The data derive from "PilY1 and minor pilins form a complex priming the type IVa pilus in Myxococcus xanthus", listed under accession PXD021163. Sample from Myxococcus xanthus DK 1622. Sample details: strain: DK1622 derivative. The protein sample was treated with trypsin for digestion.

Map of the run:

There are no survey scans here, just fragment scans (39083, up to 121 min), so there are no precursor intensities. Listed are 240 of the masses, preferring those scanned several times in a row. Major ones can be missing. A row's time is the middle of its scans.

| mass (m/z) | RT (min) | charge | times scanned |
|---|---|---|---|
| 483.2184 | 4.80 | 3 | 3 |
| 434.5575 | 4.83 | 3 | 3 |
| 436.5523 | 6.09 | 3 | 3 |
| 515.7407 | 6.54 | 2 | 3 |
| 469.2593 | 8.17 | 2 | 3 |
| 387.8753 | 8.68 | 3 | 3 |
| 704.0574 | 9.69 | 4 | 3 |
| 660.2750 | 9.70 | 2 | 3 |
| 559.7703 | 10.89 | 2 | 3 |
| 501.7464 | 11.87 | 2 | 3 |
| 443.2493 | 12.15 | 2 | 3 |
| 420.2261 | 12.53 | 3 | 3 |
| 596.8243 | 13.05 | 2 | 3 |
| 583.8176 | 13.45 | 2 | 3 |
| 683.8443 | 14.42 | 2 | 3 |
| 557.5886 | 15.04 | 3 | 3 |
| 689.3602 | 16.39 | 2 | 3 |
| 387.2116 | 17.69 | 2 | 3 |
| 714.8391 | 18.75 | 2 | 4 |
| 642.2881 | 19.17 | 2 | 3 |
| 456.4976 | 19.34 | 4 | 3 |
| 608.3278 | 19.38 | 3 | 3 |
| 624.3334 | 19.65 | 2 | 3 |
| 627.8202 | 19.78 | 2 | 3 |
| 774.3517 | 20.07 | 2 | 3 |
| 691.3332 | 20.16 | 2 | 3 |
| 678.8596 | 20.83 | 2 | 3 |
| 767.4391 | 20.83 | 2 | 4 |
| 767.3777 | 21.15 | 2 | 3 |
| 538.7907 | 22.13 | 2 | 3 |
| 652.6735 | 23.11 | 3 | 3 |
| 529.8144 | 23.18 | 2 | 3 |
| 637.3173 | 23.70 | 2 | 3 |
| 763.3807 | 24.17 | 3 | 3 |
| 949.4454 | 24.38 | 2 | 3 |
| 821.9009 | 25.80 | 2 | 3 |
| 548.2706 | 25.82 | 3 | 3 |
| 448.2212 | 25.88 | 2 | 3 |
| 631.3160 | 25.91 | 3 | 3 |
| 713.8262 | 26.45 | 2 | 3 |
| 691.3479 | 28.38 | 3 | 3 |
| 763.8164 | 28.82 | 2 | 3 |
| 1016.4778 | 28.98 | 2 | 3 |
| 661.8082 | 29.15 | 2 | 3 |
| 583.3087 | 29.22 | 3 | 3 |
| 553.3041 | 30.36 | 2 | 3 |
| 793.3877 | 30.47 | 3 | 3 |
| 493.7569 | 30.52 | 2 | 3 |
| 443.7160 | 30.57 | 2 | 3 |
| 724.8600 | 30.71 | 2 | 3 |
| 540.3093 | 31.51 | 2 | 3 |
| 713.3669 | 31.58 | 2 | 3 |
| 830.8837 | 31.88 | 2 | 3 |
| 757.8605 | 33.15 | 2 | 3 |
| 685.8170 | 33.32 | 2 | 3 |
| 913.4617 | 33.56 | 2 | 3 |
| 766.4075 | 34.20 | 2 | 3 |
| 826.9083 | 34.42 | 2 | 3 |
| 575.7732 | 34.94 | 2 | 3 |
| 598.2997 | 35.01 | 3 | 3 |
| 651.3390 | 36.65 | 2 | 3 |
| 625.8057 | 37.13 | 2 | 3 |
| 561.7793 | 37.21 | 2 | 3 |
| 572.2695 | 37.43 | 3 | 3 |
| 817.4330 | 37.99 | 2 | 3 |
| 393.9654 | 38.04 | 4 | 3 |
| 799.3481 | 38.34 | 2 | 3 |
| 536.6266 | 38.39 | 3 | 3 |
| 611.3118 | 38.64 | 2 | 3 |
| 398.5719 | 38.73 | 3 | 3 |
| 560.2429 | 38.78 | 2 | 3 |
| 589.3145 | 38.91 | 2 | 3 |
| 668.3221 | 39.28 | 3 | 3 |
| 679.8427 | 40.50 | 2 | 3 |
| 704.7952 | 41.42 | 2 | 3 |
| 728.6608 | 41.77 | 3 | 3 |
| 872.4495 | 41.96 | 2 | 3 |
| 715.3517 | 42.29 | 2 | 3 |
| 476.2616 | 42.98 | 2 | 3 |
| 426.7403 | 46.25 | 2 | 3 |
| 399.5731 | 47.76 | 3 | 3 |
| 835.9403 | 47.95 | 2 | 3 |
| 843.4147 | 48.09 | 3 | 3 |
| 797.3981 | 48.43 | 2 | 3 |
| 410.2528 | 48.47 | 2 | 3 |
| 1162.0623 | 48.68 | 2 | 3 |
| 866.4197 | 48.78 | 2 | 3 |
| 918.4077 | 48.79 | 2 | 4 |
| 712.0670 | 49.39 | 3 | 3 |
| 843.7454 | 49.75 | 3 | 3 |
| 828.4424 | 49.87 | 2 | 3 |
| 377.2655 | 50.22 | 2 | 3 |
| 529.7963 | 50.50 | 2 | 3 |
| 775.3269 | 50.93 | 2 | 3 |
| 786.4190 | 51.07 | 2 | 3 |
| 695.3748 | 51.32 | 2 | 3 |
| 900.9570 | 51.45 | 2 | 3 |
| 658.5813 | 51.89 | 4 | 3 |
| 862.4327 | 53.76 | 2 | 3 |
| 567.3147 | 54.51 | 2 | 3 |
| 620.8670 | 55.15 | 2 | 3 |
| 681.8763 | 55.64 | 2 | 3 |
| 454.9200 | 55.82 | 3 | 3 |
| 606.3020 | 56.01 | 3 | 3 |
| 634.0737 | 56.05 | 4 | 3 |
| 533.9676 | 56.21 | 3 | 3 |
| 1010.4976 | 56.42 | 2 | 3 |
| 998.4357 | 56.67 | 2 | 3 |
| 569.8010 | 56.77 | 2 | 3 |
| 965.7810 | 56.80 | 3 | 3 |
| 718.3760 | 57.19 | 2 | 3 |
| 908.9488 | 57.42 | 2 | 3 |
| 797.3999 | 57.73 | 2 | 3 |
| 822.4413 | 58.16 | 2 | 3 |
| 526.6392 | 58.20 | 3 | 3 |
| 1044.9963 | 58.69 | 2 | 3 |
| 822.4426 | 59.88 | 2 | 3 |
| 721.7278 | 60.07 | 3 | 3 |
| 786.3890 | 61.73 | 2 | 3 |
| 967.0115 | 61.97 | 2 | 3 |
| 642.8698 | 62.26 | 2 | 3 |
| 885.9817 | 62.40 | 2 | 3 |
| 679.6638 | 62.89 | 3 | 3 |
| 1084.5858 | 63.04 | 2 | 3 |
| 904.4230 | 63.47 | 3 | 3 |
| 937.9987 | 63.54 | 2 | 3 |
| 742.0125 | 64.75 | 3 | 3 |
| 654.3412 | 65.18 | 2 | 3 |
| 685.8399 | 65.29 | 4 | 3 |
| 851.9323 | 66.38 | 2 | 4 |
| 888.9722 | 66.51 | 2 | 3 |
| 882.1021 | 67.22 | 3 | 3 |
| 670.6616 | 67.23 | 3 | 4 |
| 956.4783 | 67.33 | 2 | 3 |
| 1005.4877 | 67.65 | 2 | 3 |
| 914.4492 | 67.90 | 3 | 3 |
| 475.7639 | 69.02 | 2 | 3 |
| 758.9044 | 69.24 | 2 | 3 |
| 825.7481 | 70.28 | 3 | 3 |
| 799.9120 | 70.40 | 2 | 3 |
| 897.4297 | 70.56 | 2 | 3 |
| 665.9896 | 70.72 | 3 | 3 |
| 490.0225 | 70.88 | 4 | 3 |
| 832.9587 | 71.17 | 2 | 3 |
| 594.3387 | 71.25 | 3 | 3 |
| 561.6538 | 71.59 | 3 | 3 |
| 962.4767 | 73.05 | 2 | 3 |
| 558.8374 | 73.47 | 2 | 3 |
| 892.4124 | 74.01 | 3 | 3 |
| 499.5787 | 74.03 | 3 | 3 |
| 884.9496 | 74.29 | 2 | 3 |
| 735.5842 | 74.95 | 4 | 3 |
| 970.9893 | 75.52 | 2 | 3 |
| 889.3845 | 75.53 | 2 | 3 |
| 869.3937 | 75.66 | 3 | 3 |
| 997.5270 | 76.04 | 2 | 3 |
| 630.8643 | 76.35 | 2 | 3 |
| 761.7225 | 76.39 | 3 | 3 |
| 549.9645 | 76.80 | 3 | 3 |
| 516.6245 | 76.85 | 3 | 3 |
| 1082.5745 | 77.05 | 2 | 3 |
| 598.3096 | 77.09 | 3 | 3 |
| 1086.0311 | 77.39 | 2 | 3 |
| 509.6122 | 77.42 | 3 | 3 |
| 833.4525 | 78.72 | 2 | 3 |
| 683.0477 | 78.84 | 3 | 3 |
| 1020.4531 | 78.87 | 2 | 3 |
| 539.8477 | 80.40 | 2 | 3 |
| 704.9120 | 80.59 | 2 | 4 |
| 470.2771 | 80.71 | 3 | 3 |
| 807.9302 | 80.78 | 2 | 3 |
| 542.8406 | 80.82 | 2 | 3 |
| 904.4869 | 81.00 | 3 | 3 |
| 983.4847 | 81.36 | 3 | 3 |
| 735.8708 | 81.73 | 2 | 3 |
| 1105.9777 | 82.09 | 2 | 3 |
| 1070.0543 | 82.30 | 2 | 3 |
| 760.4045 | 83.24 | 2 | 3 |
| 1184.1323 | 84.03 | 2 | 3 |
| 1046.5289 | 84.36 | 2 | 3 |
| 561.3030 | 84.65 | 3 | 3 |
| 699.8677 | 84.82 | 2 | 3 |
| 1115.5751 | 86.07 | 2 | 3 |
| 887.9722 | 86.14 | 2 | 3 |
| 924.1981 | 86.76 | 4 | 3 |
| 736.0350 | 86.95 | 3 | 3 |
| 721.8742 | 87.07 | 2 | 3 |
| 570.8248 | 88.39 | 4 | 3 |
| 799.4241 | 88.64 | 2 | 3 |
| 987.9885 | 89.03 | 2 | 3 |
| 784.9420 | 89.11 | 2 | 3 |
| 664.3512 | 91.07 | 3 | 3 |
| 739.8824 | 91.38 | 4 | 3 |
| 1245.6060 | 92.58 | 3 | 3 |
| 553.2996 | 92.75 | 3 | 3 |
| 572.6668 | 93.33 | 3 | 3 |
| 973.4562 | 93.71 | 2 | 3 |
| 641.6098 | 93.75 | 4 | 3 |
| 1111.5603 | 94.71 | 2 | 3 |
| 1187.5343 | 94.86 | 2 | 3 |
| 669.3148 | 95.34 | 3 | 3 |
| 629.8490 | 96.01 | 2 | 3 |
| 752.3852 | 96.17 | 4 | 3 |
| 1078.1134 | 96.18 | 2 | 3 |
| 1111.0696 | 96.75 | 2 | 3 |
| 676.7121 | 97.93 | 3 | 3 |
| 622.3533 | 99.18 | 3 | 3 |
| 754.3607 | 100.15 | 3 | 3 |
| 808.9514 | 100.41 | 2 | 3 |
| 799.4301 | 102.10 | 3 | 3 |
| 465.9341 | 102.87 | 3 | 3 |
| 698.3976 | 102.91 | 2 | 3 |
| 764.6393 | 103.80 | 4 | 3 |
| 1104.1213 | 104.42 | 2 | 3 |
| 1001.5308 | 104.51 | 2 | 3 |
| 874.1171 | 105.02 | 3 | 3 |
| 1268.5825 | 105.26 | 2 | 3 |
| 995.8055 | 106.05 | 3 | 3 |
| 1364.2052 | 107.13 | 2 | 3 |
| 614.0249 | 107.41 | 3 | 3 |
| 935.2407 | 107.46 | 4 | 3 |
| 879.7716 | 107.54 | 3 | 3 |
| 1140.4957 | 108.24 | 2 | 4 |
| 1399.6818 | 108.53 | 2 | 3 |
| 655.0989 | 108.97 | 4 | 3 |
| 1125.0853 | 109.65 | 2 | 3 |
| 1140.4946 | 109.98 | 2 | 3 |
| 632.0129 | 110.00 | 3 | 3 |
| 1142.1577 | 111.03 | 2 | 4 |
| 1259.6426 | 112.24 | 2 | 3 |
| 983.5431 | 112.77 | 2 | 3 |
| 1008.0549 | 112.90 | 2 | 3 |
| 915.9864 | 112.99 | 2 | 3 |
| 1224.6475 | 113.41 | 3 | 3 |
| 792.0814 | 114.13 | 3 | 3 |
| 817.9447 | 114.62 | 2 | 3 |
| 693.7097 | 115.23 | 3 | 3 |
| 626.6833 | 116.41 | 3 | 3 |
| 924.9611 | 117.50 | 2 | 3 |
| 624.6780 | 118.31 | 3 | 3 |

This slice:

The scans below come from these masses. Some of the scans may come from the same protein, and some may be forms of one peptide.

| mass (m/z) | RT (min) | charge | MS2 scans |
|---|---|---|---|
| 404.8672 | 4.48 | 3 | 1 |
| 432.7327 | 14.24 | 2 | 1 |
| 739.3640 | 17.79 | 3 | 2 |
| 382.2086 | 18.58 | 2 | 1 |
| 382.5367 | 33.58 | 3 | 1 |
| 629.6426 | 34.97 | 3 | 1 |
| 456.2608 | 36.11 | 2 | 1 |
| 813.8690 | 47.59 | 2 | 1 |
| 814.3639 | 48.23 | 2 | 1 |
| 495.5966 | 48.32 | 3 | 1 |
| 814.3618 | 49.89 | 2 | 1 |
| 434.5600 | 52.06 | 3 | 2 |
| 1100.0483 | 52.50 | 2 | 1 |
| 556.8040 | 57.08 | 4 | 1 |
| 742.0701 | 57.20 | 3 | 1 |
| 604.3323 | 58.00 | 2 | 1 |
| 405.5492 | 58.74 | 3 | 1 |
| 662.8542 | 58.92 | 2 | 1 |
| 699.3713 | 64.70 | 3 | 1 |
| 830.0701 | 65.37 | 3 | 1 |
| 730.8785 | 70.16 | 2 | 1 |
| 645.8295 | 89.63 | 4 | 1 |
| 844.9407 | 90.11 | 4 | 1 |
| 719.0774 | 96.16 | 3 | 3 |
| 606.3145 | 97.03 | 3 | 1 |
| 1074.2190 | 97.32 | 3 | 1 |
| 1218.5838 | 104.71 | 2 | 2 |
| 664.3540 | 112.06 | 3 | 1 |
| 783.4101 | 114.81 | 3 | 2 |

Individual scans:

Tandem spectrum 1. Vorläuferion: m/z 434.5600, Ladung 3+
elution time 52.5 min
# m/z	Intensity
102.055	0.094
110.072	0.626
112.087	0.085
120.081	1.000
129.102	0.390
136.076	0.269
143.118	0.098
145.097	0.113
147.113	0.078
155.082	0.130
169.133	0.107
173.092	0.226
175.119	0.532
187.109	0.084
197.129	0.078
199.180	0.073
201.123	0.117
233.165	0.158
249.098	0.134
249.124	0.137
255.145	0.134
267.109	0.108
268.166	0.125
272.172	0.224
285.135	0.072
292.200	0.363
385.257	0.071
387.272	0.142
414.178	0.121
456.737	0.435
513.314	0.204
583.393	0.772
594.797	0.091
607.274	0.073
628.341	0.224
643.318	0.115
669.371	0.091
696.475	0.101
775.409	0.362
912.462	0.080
Rank 1: IFEHFDQLPR, 0.99
Fragment matches:
102.06 imm. E
110.07 imm. H
112.09 imm. R-NH3
120.08 imm. F
175.12 y_1
233.17 a_2
249.10 internal-EH-H2O
255.15 y_2-NH3
267.11 internal-EH
272.17 y_2
285.14 internal-HF
385.26 y_3
414.18 internal-FEH
456.74 y_7^2
513.31 y_4
594.80 y_9^2
628.34 y_5
775.41 y_6
912.46 y_7

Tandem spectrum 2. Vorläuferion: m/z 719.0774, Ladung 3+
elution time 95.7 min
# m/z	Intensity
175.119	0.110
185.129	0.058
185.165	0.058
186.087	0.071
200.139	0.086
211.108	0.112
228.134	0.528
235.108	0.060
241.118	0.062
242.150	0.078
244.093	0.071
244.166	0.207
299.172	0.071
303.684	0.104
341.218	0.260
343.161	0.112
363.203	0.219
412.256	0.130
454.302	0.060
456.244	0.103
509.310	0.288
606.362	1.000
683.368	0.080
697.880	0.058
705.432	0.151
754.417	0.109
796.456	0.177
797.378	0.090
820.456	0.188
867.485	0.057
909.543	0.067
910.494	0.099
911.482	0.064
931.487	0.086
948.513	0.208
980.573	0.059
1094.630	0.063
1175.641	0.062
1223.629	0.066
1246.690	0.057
Rank 1: VQLIGGDLLANIQDVPPPAPK, 0.99
Fragment matches:
185.13 internal-LA
186.09 internal-AN
200.14 a_2
211.11 b_2-NH3
228.13 b_2
242.15 internal-QL
244.09 internal-QD
244.17 y_2
299.17 internal-LAN
303.68 y_6^2
341.22 b_3
343.16 internal-QDV
363.20 internal-PPPA
412.26 y_4
454.30 b_4
456.24 internal-IQDV
509.31 y_5
606.36 y_6
683.37 b_7
705.43 y_7
796.46 b_8
820.46 y_8
909.54 b_9
931.49 y_9-NH3
948.51 y_9
980.57 b_10
1094.63 b_11
1175.64 y_11
1246.69 y_12

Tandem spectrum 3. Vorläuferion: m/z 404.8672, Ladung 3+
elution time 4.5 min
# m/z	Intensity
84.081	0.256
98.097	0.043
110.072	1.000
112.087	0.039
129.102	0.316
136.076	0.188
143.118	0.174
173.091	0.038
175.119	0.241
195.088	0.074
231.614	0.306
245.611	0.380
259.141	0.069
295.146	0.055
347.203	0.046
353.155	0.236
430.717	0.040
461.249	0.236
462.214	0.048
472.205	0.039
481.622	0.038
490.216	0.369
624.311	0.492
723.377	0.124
Rank 1: HGTGHVYNATR, 0.99
Fragment matches:
110.07 imm. H
112.09 imm. R-NH3
136.08 imm. Y
173.09 internal-AT
175.12 y_1
195.09 b_2
245.61 b_5^2
259.14 y_2-NH3
295.15 b_6^2
347.20 y_3
353.16 b_4
430.72 y_7^2
461.25 y_4
472.21 b_5-H2O
490.22 b_5
624.31 y_5
723.38 y_6

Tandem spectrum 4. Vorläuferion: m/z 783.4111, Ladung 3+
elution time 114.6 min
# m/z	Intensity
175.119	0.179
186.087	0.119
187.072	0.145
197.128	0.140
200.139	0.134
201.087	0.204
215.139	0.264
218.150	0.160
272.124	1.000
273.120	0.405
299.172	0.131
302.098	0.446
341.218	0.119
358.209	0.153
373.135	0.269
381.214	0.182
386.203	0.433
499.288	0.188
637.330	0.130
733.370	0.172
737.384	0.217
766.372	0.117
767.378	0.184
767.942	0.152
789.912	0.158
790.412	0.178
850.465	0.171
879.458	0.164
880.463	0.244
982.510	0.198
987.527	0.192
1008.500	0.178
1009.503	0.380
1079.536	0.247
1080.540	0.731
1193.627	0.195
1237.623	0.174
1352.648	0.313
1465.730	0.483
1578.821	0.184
Rank 1: AAEISANLILDSYHLLQDYAK, 0.99
Fragment matches:
200.14 y_2-H2O
218.15 y_2
272.12 b_3
273.12 internal-SAN
299.17 internal-ANL
341.22 internal-NLI
381.21 y_3
386.20 internal-ISAN
733.37 y_12^2
737.38 y_6
789.91 y_13^2
790.41 y_13^2 isotope
850.47 y_7
982.51 y_17^2
987.53 y_8
1237.62 y_10
1352.65 y_11
1465.73 y_12
1578.82 y_13
Probable co-eluting peptide: ADDALAELESFLDR (2+), giving y_1 175.12, b_2 187.07, b_3 302.10, b_4 373.14, y_5 637.33, y_6 766.37, y_7 879.46, y_8 1008.50, y_9 1079.54

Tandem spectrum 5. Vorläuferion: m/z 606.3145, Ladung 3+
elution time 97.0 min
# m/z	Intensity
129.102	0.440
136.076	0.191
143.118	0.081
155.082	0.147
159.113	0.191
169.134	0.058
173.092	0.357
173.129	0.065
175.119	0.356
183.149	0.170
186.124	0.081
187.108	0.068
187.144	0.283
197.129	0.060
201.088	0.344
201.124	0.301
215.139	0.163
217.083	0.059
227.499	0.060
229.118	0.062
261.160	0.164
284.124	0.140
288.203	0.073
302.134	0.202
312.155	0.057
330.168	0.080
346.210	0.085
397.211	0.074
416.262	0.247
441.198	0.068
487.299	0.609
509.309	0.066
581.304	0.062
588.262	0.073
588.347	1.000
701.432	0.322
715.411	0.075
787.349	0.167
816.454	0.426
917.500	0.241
Rank 1: AETLQEDLTDLTAQLR, 0.99
Fragment matches:
173.09 a_2
175.12 y_1
187.14 internal-TL-CO
197.13 internal-TL-H2O
201.09 b_2
201.12 internal-DL-CO
215.14 internal-TL
217.08 internal-TD
229.12 internal-DL
284.12 b_3-H2O
288.20 y_2
302.13 b_3
312.16 internal-DLT-H2O
330.17 internal-DLT
397.21 b_4-H2O
416.26 y_3
487.30 y_4
588.35 y_5
701.43 y_6
787.35 b_7
816.45 y_7
917.50 y_8

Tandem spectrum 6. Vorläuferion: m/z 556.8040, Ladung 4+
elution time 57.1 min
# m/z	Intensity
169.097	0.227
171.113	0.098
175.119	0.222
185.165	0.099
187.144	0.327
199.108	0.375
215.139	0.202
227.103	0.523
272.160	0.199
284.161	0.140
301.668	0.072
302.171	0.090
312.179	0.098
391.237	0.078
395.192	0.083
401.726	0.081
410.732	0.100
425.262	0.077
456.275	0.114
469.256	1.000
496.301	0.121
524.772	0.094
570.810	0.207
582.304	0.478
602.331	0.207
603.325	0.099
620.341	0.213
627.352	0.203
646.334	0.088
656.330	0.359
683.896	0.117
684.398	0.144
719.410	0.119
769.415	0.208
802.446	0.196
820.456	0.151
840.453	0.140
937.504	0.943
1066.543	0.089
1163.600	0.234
Rank 1: KYVQTVTLGAPEPAIC[Carbamidomethyl]ALHR, 0.99
Fragment matches:
169.10 internal-AP
171.11 internal-LG
175.12 y_1
187.14 internal-TL-CO
199.11 internal-PE-CO
215.14 internal-TL
227.10 internal-PE
272.16 internal-TLG
284.16 internal-TVT-H2O
301.67 b_5-H2O^2
302.17 internal-TVT
312.18 y_2
391.24 b_3
395.19 internal-APEP
401.73 b_7-H2O^2
410.73 b_7^2
425.26 y_3
469.26 y_8^2
496.30 y_4
524.77 y_9-H2O^2
582.30 y_10^2
602.33 b_5-H2O
620.34 b_5
646.33 y_12^2
656.33 y_5
719.41 b_6
769.42 y_6
802.45 b_7-H2O
820.46 b_7
840.45 y_7
937.50 y_8
1066.54 y_9
1163.60 y_10

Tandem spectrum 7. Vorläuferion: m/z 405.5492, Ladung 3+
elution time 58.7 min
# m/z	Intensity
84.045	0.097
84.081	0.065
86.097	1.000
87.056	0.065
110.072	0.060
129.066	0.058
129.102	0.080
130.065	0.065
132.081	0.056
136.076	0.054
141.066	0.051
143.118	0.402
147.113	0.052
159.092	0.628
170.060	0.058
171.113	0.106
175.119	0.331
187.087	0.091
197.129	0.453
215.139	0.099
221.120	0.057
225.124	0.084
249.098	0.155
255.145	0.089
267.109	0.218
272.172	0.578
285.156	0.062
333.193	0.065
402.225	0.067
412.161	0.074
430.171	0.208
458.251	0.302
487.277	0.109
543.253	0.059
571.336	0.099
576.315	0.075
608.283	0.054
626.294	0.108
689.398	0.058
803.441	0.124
Rank 1: EHYLTLWPR, 0.99
Fragment matches:
84.05 imm. E-H2O
86.10 imm. L/I
110.07 imm. H
136.08 imm. Y
159.09 imm. W
175.12 y_1
197.13 internal-LT-H2O
215.14 internal-LT
249.10 b_2-H2O
255.15 y_2-NH3
267.11 b_2
272.17 y_2
412.16 b_3-H2O
430.17 b_3
458.25 y_3
543.25 b_4
571.34 y_4
626.29 b_5-H2O

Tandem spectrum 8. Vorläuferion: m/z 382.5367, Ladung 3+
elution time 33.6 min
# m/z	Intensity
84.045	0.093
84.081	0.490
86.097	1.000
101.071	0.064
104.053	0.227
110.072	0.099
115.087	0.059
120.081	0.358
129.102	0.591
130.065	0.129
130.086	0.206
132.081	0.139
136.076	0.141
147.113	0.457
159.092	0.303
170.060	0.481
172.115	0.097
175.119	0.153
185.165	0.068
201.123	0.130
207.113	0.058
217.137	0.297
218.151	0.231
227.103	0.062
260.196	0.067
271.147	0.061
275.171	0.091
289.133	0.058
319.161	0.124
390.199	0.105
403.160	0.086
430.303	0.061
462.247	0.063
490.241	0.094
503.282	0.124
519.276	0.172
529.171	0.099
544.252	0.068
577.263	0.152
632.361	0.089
Rank 1: KEWQALDQK, 0.90
Fragment matches:
84.05 imm. E-H2O
84.08 imm. K-NH3
86.10 imm. L/I
101.07 imm. Q
129.10 y_1-H2O
130.09 y_1-NH3
147.11 y_1
159.09 imm. W
275.17 y_2
390.20 y_3
503.28 y_4

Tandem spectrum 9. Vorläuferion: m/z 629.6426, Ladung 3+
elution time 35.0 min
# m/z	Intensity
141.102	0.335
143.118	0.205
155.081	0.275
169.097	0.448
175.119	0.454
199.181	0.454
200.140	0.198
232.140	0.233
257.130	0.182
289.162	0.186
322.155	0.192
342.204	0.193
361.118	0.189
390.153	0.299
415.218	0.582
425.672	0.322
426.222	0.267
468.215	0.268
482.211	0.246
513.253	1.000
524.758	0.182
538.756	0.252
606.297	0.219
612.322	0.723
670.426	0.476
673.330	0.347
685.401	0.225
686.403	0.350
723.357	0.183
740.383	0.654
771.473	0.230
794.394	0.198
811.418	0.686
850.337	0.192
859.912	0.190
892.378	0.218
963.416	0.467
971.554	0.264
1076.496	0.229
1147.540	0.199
Rank 1: APGQEHDDLLAQVSHNR, 0.99
Fragment matches:
141.10 a_2
155.08 internal-PG
169.10 b_2
175.12 y_1
257.13 y_4^2
289.16 y_2
342.20 internal-DLL
425.67 b_8^2
426.22 y_3
482.21 b_9^2
513.25 y_4
538.76 b_10^2
612.32 y_5
723.36 y_6-NH3
740.38 y_6
794.39 y_7-NH3
811.42 y_7
850.34 b_8
859.91 y_15^2
963.42 b_9
1076.50 b_10
1147.54 b_11

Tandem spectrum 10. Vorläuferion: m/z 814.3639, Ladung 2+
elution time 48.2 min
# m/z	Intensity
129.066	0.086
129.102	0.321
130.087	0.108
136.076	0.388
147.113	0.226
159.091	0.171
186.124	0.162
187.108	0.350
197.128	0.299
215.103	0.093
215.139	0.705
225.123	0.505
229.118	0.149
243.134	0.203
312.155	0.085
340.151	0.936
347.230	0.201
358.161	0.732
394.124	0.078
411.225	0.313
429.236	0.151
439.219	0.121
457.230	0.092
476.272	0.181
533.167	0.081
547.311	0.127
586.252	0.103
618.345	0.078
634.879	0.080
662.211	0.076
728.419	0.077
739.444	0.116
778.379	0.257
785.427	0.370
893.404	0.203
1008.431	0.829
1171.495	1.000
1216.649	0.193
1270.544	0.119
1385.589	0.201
Rank 1: ELDVYN[Deamidated]DC[Carbamidomethyl]AAESLK, 0.99
Fragment matches:
129.10 y_1-H2O
130.09 y_1-NH3
136.08 imm. Y
147.11 y_1
187.11 internal-DV-CO
215.10 internal-DV
215.14 a_2
225.12 b_2-H2O
229.12 internal-LD
243.13 b_2
340.15 b_3-H2O
347.23 y_3
358.16 b_3
394.12 internal-YN[Deamidated]D
429.24 a_4
439.22 b_4-H2O
457.23 b_4
476.27 y_4
547.31 y_5
586.25 y_10^2
618.35 y_6
778.38 y_7
893.40 y_8
1008.43 y_9
1171.50 y_10
1385.59 y_12

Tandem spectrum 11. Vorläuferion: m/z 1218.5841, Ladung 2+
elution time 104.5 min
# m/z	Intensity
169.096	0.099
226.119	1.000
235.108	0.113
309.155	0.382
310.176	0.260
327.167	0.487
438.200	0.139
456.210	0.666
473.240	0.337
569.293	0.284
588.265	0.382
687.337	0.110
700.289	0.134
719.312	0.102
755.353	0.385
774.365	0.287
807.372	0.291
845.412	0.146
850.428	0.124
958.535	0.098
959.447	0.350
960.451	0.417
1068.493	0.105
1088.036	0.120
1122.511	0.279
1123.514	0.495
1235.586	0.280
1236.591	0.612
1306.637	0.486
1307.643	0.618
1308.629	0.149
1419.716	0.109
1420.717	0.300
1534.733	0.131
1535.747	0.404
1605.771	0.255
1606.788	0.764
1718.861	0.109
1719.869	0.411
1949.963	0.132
Rank 1: DFPQTEIADLALYNASVDYYK, 0.99
Fragment matches:
235.11 a_2
309.16 internal-PQT-H2O
310.18 y_2
327.17 internal-PQT
456.21 y_3-NH3
473.24 y_3
569.29 internal-PQTEI
588.27 y_4
687.34 y_5
700.29 b_6-H2O
774.37 y_6
845.41 y_7
959.45 y_8
960.45 y_8 isotope
1122.51 y_9
1235.59 y_10
1306.64 y_11
1307.64 y_11 isotope
1419.72 y_12
1534.73 y_13
1605.77 y_14
1718.86 y_15

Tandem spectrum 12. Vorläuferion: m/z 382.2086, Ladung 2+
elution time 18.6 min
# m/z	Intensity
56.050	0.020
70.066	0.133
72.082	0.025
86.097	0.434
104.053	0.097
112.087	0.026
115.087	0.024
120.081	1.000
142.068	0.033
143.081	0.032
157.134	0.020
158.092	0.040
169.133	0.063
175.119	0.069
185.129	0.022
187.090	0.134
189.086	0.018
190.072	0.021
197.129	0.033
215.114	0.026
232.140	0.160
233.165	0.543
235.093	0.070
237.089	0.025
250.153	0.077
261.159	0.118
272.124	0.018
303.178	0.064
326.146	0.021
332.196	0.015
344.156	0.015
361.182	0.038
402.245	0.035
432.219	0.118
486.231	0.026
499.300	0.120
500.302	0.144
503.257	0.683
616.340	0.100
Rank 1: FLAAEGR, 0.99
Fragment matches:
86.10 imm. L/I
112.09 imm. R-NH3
115.09 internal-AA-CO
120.08 imm. F
143.08 internal-AA
157.13 internal-LA-CO
158.09 y_1-NH3
175.12 y_1
185.13 internal-LA
215.11 y_2-NH3
232.14 y_2
233.17 a_2
261.16 b_2
272.12 internal-AAE
332.20 b_3
344.16 y_3-NH3
361.18 y_3
432.22 y_4
486.23 y_5-NH3
503.26 y_5
616.34 y_6

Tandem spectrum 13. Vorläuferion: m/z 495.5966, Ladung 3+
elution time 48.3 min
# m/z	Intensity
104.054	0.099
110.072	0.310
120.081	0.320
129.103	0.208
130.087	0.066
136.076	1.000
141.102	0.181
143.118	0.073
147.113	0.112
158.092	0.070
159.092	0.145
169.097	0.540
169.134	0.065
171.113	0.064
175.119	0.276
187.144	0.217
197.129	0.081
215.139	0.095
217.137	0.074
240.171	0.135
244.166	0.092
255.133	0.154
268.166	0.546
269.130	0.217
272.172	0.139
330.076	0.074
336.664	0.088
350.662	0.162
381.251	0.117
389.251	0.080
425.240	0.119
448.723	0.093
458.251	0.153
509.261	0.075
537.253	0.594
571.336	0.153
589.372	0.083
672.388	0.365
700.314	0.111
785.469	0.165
Relative to scan 7, the neutral mass is about 270.14 Da heavier. Recurring here: scan 7's y_1, y_2, y_3 and y_4. Moved by the same mass: scan 7's b_2 to 537.25 (b_4 here), b_3 to 700.31 (b_5 here).
Rank 1: NREHYLTLWPR, 0.99
Fragment matches:
110.07 imm. H
136.08 imm. Y
158.09 y_1-NH3
159.09 imm. W
175.12 y_1
187.14 internal-LT-CO
197.13 internal-LT-H2O
215.14 internal-LT
269.13 b_4^2
272.17 y_2
350.66 b_5^2
448.72 b_7-H2O^2
458.25 y_3
509.26 a_4
537.25 b_4
571.34 y_4
672.39 y_5
700.31 b_5
785.47 y_6

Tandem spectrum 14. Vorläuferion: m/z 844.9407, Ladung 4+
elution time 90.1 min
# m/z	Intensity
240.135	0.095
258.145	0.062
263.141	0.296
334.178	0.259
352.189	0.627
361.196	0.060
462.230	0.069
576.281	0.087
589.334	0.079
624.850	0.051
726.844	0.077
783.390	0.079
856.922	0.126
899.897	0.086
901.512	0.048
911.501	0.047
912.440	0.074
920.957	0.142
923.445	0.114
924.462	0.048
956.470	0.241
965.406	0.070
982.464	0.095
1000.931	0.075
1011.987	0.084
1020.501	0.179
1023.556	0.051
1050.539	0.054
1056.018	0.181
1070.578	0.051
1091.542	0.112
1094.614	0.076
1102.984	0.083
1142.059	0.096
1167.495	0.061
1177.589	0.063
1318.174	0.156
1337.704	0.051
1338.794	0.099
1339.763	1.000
Rank 1: VQGSLEKPALATAAQAQFLSVDLDWNEYRR, 0.90
Fragment matches:
240.14 internal-GSL-H2O
258.15 internal-GSL
462.23 y_6^2
576.28 y_8^2
589.33 b_12-H2O^2
624.85 b_13-H2O^2
726.84 y_11^2
783.39 y_12^2
856.92 y_13^2
912.44 y_14-NH3^2
920.96 y_14^2
923.45 y_6
956.47 y_15^2
1011.99 y_16-NH3^2
1020.50 y_16^2
1050.54 y_28^3
1056.02 y_17^2
1091.54 y_18^2
1094.61 b_11
1142.06 y_19^2
1177.59 y_20^2
1318.17 y_23^2

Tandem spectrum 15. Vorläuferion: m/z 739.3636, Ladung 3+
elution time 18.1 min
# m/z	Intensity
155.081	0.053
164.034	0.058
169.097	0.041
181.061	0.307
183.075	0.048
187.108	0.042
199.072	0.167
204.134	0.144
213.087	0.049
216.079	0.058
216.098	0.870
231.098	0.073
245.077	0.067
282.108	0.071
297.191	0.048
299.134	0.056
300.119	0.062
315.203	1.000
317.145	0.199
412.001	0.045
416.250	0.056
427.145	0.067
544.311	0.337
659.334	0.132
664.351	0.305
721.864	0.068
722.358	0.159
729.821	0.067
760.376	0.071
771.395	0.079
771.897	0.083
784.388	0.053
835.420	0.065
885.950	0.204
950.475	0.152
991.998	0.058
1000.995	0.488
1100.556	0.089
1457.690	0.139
Rank 1: SQTETQVDARPAATTN[Deamidated]GATPAK, 0.99
Fragment matches:
169.10 internal-PA
199.07 b_2-NH3
213.09 internal-TE-H2O
216.10 b_2
231.10 internal-TE
297.19 y_3-H2O
299.13 b_3-H2O
300.12 b_3-NH3
315.20 y_3
317.15 b_3
416.25 y_4
544.31 y_6
659.33 y_7
664.35 y_14^2
721.86 y_15^2
760.38 y_8
771.40 y_16^2
771.90 y_16^2 isotope
835.42 y_17^2
885.95 y_18^2
950.48 y_19^2
992.00 y_20-H2O^2
1001.00 y_20^2
1100.56 y_12

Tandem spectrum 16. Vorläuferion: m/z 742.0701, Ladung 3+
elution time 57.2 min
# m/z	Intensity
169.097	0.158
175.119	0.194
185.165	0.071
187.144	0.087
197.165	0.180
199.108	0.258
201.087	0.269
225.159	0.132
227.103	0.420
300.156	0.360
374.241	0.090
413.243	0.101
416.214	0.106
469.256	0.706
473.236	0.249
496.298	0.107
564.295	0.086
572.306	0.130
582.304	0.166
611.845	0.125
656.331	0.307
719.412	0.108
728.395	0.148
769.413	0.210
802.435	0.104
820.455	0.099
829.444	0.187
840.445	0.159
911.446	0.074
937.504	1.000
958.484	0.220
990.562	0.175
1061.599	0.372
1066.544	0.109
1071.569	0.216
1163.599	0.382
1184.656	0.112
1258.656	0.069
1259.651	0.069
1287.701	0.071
The same neutral mass as scan 6, in a different charge state and at about the same time. The peaks in common include that scan's y_5, y_6, y_7, y_8, y_8^2, y_9, y_10 and y_10^2.
Rank 1: KYVQTVTLGAPEPAIC[Carbamidomethyl]ALHR, 0.99
Fragment matches:
169.10 internal-AP
175.12 y_1
199.11 internal-PE-CO
227.10 internal-PE
469.26 y_8^2
496.30 y_4
582.30 y_10^2
656.33 y_5
719.41 b_6
728.40 b_14^2
769.41 y_6
820.46 b_7
840.45 y_7
937.50 y_8
990.56 b_9
1061.60 b_10
1066.54 y_9
1163.60 y_10
1287.70 b_12

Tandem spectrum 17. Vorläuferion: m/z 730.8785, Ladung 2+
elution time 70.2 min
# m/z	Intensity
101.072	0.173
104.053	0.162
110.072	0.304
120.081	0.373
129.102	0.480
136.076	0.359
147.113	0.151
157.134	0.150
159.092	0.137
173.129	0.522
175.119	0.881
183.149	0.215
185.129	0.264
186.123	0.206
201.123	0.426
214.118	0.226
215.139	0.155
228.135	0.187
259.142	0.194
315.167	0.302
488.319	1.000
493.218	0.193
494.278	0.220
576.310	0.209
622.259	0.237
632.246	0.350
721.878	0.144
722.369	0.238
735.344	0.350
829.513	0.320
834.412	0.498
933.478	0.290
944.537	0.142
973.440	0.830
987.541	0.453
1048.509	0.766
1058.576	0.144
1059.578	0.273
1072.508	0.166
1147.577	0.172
Rank 1: MNRDDLLDVLTR, 0.99
Fragment matches:
104.05 imm. M
175.12 y_1
259.14 y_2-NH3
488.32 y_4
632.25 b_5
721.88 p-H2O^2
722.37 p-NH3^2
829.51 y_7
944.54 y_8
973.44 b_8
1072.51 b_9
Probable co-eluting peptide: SLNVDVVLEC[Carbamidomethyl]TGR (2+), giving b_2 201.12, b_3 315.17, y_4 493.22, y_5 622.26, y_6 735.34, y_7 834.41, y_8 933.48, y_9 1048.51, y_10 1147.58

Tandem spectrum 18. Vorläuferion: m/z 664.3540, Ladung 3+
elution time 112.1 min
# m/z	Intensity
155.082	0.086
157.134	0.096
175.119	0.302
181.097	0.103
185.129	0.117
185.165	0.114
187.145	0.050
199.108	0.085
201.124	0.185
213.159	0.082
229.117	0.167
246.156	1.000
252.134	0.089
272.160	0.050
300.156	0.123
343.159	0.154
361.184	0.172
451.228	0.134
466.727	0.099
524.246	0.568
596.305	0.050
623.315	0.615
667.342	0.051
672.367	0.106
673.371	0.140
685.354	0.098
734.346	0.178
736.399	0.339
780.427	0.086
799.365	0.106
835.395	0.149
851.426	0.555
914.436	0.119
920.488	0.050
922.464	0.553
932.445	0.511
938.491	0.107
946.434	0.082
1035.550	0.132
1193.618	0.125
Rank 1: VENLQTISAIADLVYDAR, 0.99
Fragment matches:
157.13 internal-AI-CO
175.12 y_1
181.10 y_3^2
185.13 internal-AI
185.17 internal-LV-CO
201.12 a_2
213.16 internal-LV
229.12 b_2
246.16 y_2
272.16 internal-ISA
300.16 internal-IAD
343.16 b_3
361.18 y_3
524.25 y_4
623.32 y_5
667.34 b_6-H2O
685.35 b_6
736.40 y_6
780.43 b_7-H2O
851.43 y_7
922.46 y_8
938.49 b_9-H2O
1035.55 y_9
1193.62 y_11

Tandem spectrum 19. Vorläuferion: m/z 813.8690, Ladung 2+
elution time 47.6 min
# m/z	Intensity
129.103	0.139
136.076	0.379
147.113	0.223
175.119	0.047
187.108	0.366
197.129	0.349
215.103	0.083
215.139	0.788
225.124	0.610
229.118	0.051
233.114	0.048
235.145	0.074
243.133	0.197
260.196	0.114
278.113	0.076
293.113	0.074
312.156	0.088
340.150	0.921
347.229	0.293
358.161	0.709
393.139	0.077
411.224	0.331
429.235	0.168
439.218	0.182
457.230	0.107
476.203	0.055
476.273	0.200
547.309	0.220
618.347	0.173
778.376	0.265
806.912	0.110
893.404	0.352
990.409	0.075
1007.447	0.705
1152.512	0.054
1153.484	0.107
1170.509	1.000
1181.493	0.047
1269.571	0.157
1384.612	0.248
Relative to scan 10, the neutral mass is about 0.99 Da lighter. Recurring here: that scan's b_4, y_1, y_3, y_4, y_5, y_6, y_7 and y_8. Shifted by that mass: scan 10's y_9 to 1007.45, y_10 to 1170.51, y_12 to 1384.61.
Rank 1: ELDVYNDC[Carbamidomethyl]AAESLK, 0.99
Fragment matches:
129.10 y_1-H2O
136.08 imm. Y
147.11 y_1
187.11 internal-DV-CO
215.10 internal-DV
215.14 a_2
225.12 b_2-H2O
229.12 internal-LD
243.13 b_2
260.20 y_2
278.11 internal-YN
340.15 b_3-H2O
347.23 y_3
358.16 b_3
393.14 internal-YND
429.24 a_4
439.22 b_4-H2O
457.23 b_4
476.27 y_4
547.31 y_5
618.35 y_6
778.38 y_7
893.40 y_8
1007.45 y_9
1153.48 y_10-NH3
1170.51 y_10
1269.57 y_11
1384.61 y_12

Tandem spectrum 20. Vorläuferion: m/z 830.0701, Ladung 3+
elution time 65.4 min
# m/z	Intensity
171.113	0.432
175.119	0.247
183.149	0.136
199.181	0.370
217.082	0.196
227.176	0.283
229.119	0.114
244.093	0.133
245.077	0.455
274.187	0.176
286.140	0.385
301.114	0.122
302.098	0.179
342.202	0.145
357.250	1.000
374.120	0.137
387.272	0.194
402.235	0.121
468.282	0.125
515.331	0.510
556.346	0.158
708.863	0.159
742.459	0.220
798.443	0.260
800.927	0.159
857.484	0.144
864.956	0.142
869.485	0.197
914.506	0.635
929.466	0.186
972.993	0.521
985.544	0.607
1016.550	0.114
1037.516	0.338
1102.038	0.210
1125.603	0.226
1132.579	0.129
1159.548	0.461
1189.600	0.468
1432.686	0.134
Rank 1: GLDEESEQALRDEFANQAQPLK, 0.99
Fragment matches:
171.11 b_2
217.08 internal-ES
229.12 internal-LD
245.08 internal-DE
286.14 b_3
357.25 y_3
374.12 internal-DEE
468.28 y_4-NH3
556.35 y_5
708.86 y_12^2
798.44 y_7
800.93 y_14^2
864.96 y_15^2
869.49 y_8
972.99 y_17^2
1016.55 y_9
1037.52 y_18^2
1102.04 y_19^2
1159.55 y_20^2
Probable co-eluting peptide: LLDQGM[Oxidation]AGDNIGALVR (2+), giving y_1 175.12, b_2 227.18, y_2 274.19, b_3 342.20, y_3 387.27, y_5 515.33, y_7 742.46, y_8 857.48, y_9 914.51, y_10 985.54, y_11 1132.58, y_12 1189.60, y_14 1432.69

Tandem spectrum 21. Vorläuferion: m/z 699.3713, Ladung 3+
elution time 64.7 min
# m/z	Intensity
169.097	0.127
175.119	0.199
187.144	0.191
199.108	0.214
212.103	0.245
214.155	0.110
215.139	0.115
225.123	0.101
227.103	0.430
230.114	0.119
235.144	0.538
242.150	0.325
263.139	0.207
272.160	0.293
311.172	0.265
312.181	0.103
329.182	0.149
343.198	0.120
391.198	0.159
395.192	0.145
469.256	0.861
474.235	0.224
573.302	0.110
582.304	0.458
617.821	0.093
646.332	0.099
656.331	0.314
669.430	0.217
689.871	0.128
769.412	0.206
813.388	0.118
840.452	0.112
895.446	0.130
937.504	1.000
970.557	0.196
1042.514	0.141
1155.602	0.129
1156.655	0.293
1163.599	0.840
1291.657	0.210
Against scan 6, the neutral mass is about 128.09 Da lighter. The peaks in common include scan 6's y_5, y_6, y_7, y_8, y_8^2, y_10, y_10^2 and y_12^2. Moved by the same mass: scan 6's b_3 to 263.14 (b_2 here).
Rank 1: YVQTVTLGAPEPAIC[Carbamidomethyl]ALHR, 0.99
Fragment matches:
169.10 internal-AP
175.12 y_1
187.14 internal-TL-CO
199.11 internal-PE-CO
212.10 internal-QT-H2O
215.14 internal-TL
227.10 internal-PE
230.11 internal-QT
235.14 a_2
263.14 b_2
272.16 internal-TLG
312.18 y_2
343.20 internal-TLGA
391.20 b_3
395.19 internal-APEP
469.26 y_8^2
474.24 b_4-H2O
573.30 b_5-H2O
582.30 y_10^2
617.82 y_11^2
646.33 y_12^2
656.33 y_5
769.41 y_6
840.45 y_7
937.50 y_8
1163.60 y_10
1291.66 y_12
Probable co-eluting peptide: LQSVSDVPLAGLAK (2+), giving b_2 242.15, b_3 329.18, y_7 669.43, y_10 970.56, y_12 1156.66

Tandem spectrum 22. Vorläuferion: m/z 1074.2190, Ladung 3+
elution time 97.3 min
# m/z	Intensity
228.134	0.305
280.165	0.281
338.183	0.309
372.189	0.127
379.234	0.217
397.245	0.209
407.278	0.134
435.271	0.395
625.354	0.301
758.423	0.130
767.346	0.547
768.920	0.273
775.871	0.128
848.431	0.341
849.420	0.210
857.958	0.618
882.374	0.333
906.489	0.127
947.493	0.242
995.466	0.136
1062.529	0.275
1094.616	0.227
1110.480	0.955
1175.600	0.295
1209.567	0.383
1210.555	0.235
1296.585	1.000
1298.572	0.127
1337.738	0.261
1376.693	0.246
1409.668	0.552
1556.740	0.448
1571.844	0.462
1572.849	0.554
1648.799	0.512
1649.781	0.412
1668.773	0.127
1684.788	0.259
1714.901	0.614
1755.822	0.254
Rank 1: VQGSLEKPALATAAQAQFLSVDLDWNEYR, 0.99
Fragment matches:
228.13 b_2
338.18 y_2
372.19 b_4
625.35 b_13-NH3^2
767.35 y_5
768.92 b_16^2
882.37 y_6
906.49 b_18^2
995.47 y_7
1094.62 b_11
1110.48 y_8
1209.57 y_9
1296.59 y_10
1337.74 b_14
1409.67 y_11
1556.74 y_12
1684.79 y_13
1755.82 y_14

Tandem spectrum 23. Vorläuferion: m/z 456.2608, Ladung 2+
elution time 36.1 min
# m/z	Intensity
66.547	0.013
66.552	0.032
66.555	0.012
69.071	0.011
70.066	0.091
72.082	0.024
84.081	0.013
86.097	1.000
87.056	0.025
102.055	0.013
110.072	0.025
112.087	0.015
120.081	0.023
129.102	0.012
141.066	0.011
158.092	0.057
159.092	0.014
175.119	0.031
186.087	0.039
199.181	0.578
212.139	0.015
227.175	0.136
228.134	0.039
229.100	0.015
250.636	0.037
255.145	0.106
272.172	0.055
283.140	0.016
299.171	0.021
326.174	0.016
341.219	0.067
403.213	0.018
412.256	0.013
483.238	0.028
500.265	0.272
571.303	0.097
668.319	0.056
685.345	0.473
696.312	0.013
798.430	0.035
Rank 1: LINAPMPR, 0.99
Fragment matches:
70.07 imm. P
86.10 imm. L/I
87.06 imm. N
112.09 imm. R-NH3
158.09 y_1-NH3
175.12 y_1
186.09 internal-NA
199.18 a_2
227.18 b_2
228.13 internal-IN
229.10 internal-PM
250.64 y_4^2
255.15 y_2-NH3
272.17 y_2
283.14 internal-NAP
299.17 internal-INA
341.22 b_3
403.21 y_3
412.26 b_4
483.24 y_4-NH3
500.27 y_4
571.30 y_5
668.32 y_6-NH3
685.35 y_6
798.43 y_7

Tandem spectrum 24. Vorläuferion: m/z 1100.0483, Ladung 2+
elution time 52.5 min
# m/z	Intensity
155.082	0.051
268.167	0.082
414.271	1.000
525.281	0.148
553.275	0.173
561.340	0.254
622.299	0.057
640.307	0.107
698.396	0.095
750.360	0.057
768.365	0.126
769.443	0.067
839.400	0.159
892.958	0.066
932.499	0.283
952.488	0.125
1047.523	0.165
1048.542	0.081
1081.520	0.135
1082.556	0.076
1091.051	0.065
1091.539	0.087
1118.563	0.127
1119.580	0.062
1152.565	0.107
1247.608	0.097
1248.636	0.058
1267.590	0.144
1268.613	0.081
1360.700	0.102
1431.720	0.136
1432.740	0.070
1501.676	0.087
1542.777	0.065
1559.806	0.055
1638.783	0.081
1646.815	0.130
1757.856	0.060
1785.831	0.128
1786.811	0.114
Rank 1: no peptide assigned

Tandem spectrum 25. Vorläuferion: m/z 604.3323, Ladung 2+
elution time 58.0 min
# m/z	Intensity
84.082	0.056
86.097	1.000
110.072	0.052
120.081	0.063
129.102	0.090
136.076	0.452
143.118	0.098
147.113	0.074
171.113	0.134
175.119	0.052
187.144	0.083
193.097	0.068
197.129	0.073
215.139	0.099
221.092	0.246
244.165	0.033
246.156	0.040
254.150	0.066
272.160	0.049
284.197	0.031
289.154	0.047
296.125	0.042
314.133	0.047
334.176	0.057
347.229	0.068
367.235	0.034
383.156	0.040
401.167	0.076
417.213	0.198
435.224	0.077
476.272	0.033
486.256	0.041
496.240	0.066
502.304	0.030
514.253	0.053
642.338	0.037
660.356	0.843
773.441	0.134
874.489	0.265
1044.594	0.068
Rank 1: YGITIPSESLK, 0.99
Fragment matches:
84.08 imm. K-NH3
86.10 imm. L/I
129.10 y_1-H2O
136.08 imm. Y
143.12 internal-GI-CO
147.11 y_1
171.11 internal-GI
187.14 internal-IT-CO
193.10 a_2
197.13 internal-IT-H2O
215.14 internal-IT
221.09 b_2
254.15 internal-GIT-H2O
272.16 internal-GIT
296.13 internal-PSE-H2O
314.13 internal-PSE
334.18 b_3
347.23 y_3
401.17 internal-PSES
417.21 b_4-H2O
435.22 b_4
476.27 y_4
514.25 internal-PSESL
660.36 y_6
773.44 y_7
874.49 y_8
1044.59 y_10

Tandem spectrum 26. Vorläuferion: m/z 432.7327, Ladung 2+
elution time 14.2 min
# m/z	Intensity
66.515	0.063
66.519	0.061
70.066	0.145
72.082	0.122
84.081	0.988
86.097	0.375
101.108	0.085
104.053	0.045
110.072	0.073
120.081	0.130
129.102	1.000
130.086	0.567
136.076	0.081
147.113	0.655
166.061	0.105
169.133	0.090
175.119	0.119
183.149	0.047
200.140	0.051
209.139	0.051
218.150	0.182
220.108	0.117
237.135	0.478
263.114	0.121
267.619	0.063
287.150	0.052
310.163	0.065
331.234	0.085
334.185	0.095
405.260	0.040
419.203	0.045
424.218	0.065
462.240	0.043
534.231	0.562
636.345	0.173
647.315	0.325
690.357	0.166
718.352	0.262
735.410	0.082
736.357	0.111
Rank 1: FRDDLAK, 0.99
Fragment matches:
84.08 imm. K-NH3
86.10 imm. L/I
101.11 imm. K
120.08 imm. F
129.10 y_1-H2O
130.09 y_1-NH3
147.11 y_1
200.14 y_2-H2O
218.15 y_2
267.62 b_4^2
287.15 b_2-NH3
331.23 y_3
419.20 b_3
424.22 p-NH3^2
534.23 b_4
647.32 b_5
690.36 a_6
718.35 b_6

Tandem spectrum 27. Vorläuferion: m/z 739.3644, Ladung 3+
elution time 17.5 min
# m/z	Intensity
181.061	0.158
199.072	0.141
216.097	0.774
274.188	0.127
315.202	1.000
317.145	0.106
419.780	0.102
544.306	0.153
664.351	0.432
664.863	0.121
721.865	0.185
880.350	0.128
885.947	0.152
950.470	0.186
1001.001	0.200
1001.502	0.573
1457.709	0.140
Rank 1: SQTETQVDARPAATTN[Deamidated]GATPAK, 0.40; alternatively anything else, 0.60
Fragment matches:
199.07 b_2-NH3
216.10 b_2
315.20 y_3
317.15 b_3
544.31 y_6
664.35 y_14^2
721.87 y_15^2
885.95 y_18^2
950.47 y_19^2
1001.00 y_20^2

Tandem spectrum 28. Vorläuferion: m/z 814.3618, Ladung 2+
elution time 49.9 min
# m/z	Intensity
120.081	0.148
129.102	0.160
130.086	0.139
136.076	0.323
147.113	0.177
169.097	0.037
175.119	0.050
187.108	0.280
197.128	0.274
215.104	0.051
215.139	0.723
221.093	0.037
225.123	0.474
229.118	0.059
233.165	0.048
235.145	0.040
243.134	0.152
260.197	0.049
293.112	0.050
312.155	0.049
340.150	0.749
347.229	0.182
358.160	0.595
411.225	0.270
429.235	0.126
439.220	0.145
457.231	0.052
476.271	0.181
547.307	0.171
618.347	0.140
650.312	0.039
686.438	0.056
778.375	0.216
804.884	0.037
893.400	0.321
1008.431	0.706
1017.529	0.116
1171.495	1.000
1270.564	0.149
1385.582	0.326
Same precursor as scan 10, but 2 min later. Recurring here: that scan's y_4, y_5, y_6, y_7, y_8, y_9, y_10 and y_12.
Rank 1: ELDVYN[Deamidated]DC[Carbamidomethyl]AAESLK, 0.99
Fragment matches:
129.10 y_1-H2O
130.09 y_1-NH3
136.08 imm. Y
147.11 y_1
187.11 internal-DV-CO
215.10 internal-DV
215.14 a_2
225.12 b_2-H2O
229.12 internal-LD
243.13 b_2
260.20 y_2
340.15 b_3-H2O
347.23 y_3
358.16 b_3
429.24 a_4
439.22 b_4-H2O
457.23 b_4
476.27 y_4
547.31 y_5
618.35 y_6
778.38 y_7
893.40 y_8
1008.43 y_9
1171.50 y_10
1270.56 y_11
1385.58 y_12

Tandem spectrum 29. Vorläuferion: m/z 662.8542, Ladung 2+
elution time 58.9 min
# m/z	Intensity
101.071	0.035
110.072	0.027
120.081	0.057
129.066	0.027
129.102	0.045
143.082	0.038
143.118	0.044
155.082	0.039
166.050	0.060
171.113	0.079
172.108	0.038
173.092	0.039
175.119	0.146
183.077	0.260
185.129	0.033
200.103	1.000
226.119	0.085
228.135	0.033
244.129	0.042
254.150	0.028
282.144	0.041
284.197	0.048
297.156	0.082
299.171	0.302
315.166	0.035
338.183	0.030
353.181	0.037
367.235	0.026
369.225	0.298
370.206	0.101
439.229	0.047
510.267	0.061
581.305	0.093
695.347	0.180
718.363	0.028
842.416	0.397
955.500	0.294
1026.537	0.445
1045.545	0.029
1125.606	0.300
Rank 1: AQVALFNAATYR, 0.99
Fragment matches:
101.07 imm. Q
120.08 imm. F
143.12 internal-VA-CO
155.08 internal-AT-H2O
171.11 internal-VA
172.11 a_2
173.09 internal-AT
175.12 y_1
183.08 b_2-NH3
185.13 internal-AL
200.10 b_2
228.14 internal-QV
282.14 b_3-NH3
284.20 internal-VAL
299.17 b_3
338.18 y_2
353.18 b_4-NH3
370.21 b_4
439.23 y_3
510.27 y_4
581.31 y_5
695.35 y_6
842.42 y_7
955.50 y_8
1026.54 y_9
1125.61 y_10
Probable co-eluting peptide: AATAVGADGIIVEVHPDPPR (3+), giving b_2 143.08, b_3 244.13, b_4 315.17, y_3 369.23, y_6 718.36, y_9 1045.55

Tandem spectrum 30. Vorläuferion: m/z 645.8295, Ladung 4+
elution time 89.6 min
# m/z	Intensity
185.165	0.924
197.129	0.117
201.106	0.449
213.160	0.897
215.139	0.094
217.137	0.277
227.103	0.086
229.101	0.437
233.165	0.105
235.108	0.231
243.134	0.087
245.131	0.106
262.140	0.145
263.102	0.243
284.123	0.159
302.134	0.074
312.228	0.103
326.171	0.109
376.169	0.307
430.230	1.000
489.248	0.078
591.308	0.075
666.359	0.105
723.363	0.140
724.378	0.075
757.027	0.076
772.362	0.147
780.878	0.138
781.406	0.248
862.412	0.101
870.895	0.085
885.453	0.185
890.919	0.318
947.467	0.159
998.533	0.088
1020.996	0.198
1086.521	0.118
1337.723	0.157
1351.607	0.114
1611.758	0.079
Rank 1: VIVPMFLGYDYTFRPDHVPADK, 0.99
Fragment matches:
185.17 a_2
197.13 internal-VP
201.11 internal-PM-CO
213.16 b_2
229.10 internal-PM
262.14 y_2
284.12 internal-PAD
312.23 b_3
376.17 internal-PMF
430.23 y_4
591.31 y_10^2
666.36 y_6
723.36 y_12^2
757.03 y_19^3
772.36 y_13-NH3^2
780.88 y_13^2
862.41 y_14^2
890.92 y_15^2
947.47 y_16^2
1021.00 y_17^2
1086.52 y_18^2

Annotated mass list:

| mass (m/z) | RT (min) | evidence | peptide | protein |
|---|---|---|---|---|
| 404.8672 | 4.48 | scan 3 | HGTGHVYNATR | Purine nucleoside phosphorylase (Q1CZV1) |
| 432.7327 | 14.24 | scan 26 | FRDDLAK | Tetratricopeptide repeat protein (Q1D2U5) |
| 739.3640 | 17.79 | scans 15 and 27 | SQTETQVDARPAATTN[Deamidated]GATPAK | Tetratricopeptide repeat protein (Q1D2U5) |
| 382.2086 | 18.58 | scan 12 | FLAAEGR | Tetratricopeptide repeat protein (Q1D2U5) |
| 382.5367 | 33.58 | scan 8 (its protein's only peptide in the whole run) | KEWQALDQK | Rad50/SbcC-type AAA domain-containing protein (Q1D3U2) (rests on one peptide) |
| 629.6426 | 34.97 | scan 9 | APGQEHDDLLAQVSHNR | Purine nucleoside phosphorylase (Q1CZV1) |
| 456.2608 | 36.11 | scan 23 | LINAPMPR | Tetratricopeptide repeat protein (Q1D2U5) |
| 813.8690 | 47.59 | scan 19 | ELDVYNDC[Carbamidomethyl]AAESLK | Tetratricopeptide repeat protein (Q1D2U5) |
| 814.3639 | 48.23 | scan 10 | ELDVYN[Deamidated]DC[Carbamidomethyl]AAESLK | Tetratricopeptide repeat protein (Q1D2U5) |
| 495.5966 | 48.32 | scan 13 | NREHYLTLWPR | Tetratricopeptide repeat protein (Q1D2U5) |
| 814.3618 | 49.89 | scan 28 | ELDVYN[Deamidated]DC[Carbamidomethyl]AAESLK | Tetratricopeptide repeat protein (Q1D2U5) |
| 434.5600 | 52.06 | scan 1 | IFEHFDQLPR | Tetratricopeptide repeat protein (Q1D2U5) |
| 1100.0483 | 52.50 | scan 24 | unknown | - |
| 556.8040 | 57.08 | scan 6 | KYVQTVTLGAPEPAIC[Carbamidomethyl]ALHR | Tetratricopeptide repeat protein (Q1D2U5) |
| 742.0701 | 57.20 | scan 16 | KYVQTVTLGAPEPAIC[Carbamidomethyl]ALHR | Tetratricopeptide repeat protein (Q1D2U5) |
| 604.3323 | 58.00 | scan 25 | YGITIPSESLK | Carrier domain-containing protein (Q1D4F7) |
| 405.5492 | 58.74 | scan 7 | EHYLTLWPR | Tetratricopeptide repeat protein (Q1D2U5) |
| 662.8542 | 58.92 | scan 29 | AQVALFNAATYR | Tetratricopeptide repeat protein (Q1D2U5) |
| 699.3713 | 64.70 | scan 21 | YVQTVTLGAPEPAIC[Carbamidomethyl]ALHR | Tetratricopeptide repeat protein (Q1D2U5) |
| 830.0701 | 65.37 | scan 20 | GLDEESEQALRDEFANQAQPLK | Tetratricopeptide repeat protein (Q1D2U5) |
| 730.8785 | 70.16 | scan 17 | MNRDDLLDVLTR | Carrier domain-containing protein (Q1D4F7) |
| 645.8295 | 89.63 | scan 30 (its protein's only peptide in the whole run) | VIVPMFLGYDYTFRPDHVPADK | Ser/Thr protein phosphatase family protein (Q1CZD3) (rests on one peptide) |
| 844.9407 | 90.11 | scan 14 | VQGSLEKPALATAAQAQFLSVDLDWNEYRR | Tetratricopeptide repeat protein (Q1D2U5) |
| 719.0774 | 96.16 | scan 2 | VQLIGGDLLANIQDVPPPAPK | Tetratricopeptide repeat protein (Q1D2U5) |
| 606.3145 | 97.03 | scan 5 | AETLQEDLTDLTAQLR | Tetratricopeptide repeat protein (Q1D2U5) |
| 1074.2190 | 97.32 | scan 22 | VQGSLEKPALATAAQAQFLSVDLDWNEYR | Tetratricopeptide repeat protein (Q1D2U5) |
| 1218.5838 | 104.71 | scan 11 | DFPQTEIADLALYNASVDYYK | Tetratricopeptide repeat protein (Q1D2U5) |
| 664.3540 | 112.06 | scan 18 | VENLQTISAIADLVYDAR | Carrier domain-containing protein (Q1D4F7) |
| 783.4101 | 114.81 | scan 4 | AAEISANLILDSYHLLQDYAK | Tetratricopeptide repeat protein (Q1D2U5) |

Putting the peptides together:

- Scans 1, 2, 4, 5, 6, 7, 10, 11, 12, 13, 14, 15, 16, 19, 20, 21, 22, 23, 26, 28 and 29: 18 peptides of Tetratricopeptide repeat protein (MXAN_4870, Q1D2U5). These scans cover residues 662-682, 701-707, 739-759, 853-864, 876-886, 928-934, 955-964, 966-995, 1026-1045, 1057-1086, 1102-1115, 1140-1160 and 1169-1206 of its 1218 residues. Scan 27 may belong here too.
- Scans 3 and 9: 2 peptides of Purine nucleoside phosphorylase (MXAN_5935, Q1CZV1). These scans cover residues 55-65 and 216-232 of its 295 residues.
- Scans 17, 18 and 25: 3 peptides of Carrier domain-containing protein (MXAN_4291, Q1D4F7). These scans cover residues 1-12 and 54-82 of its 86 residues.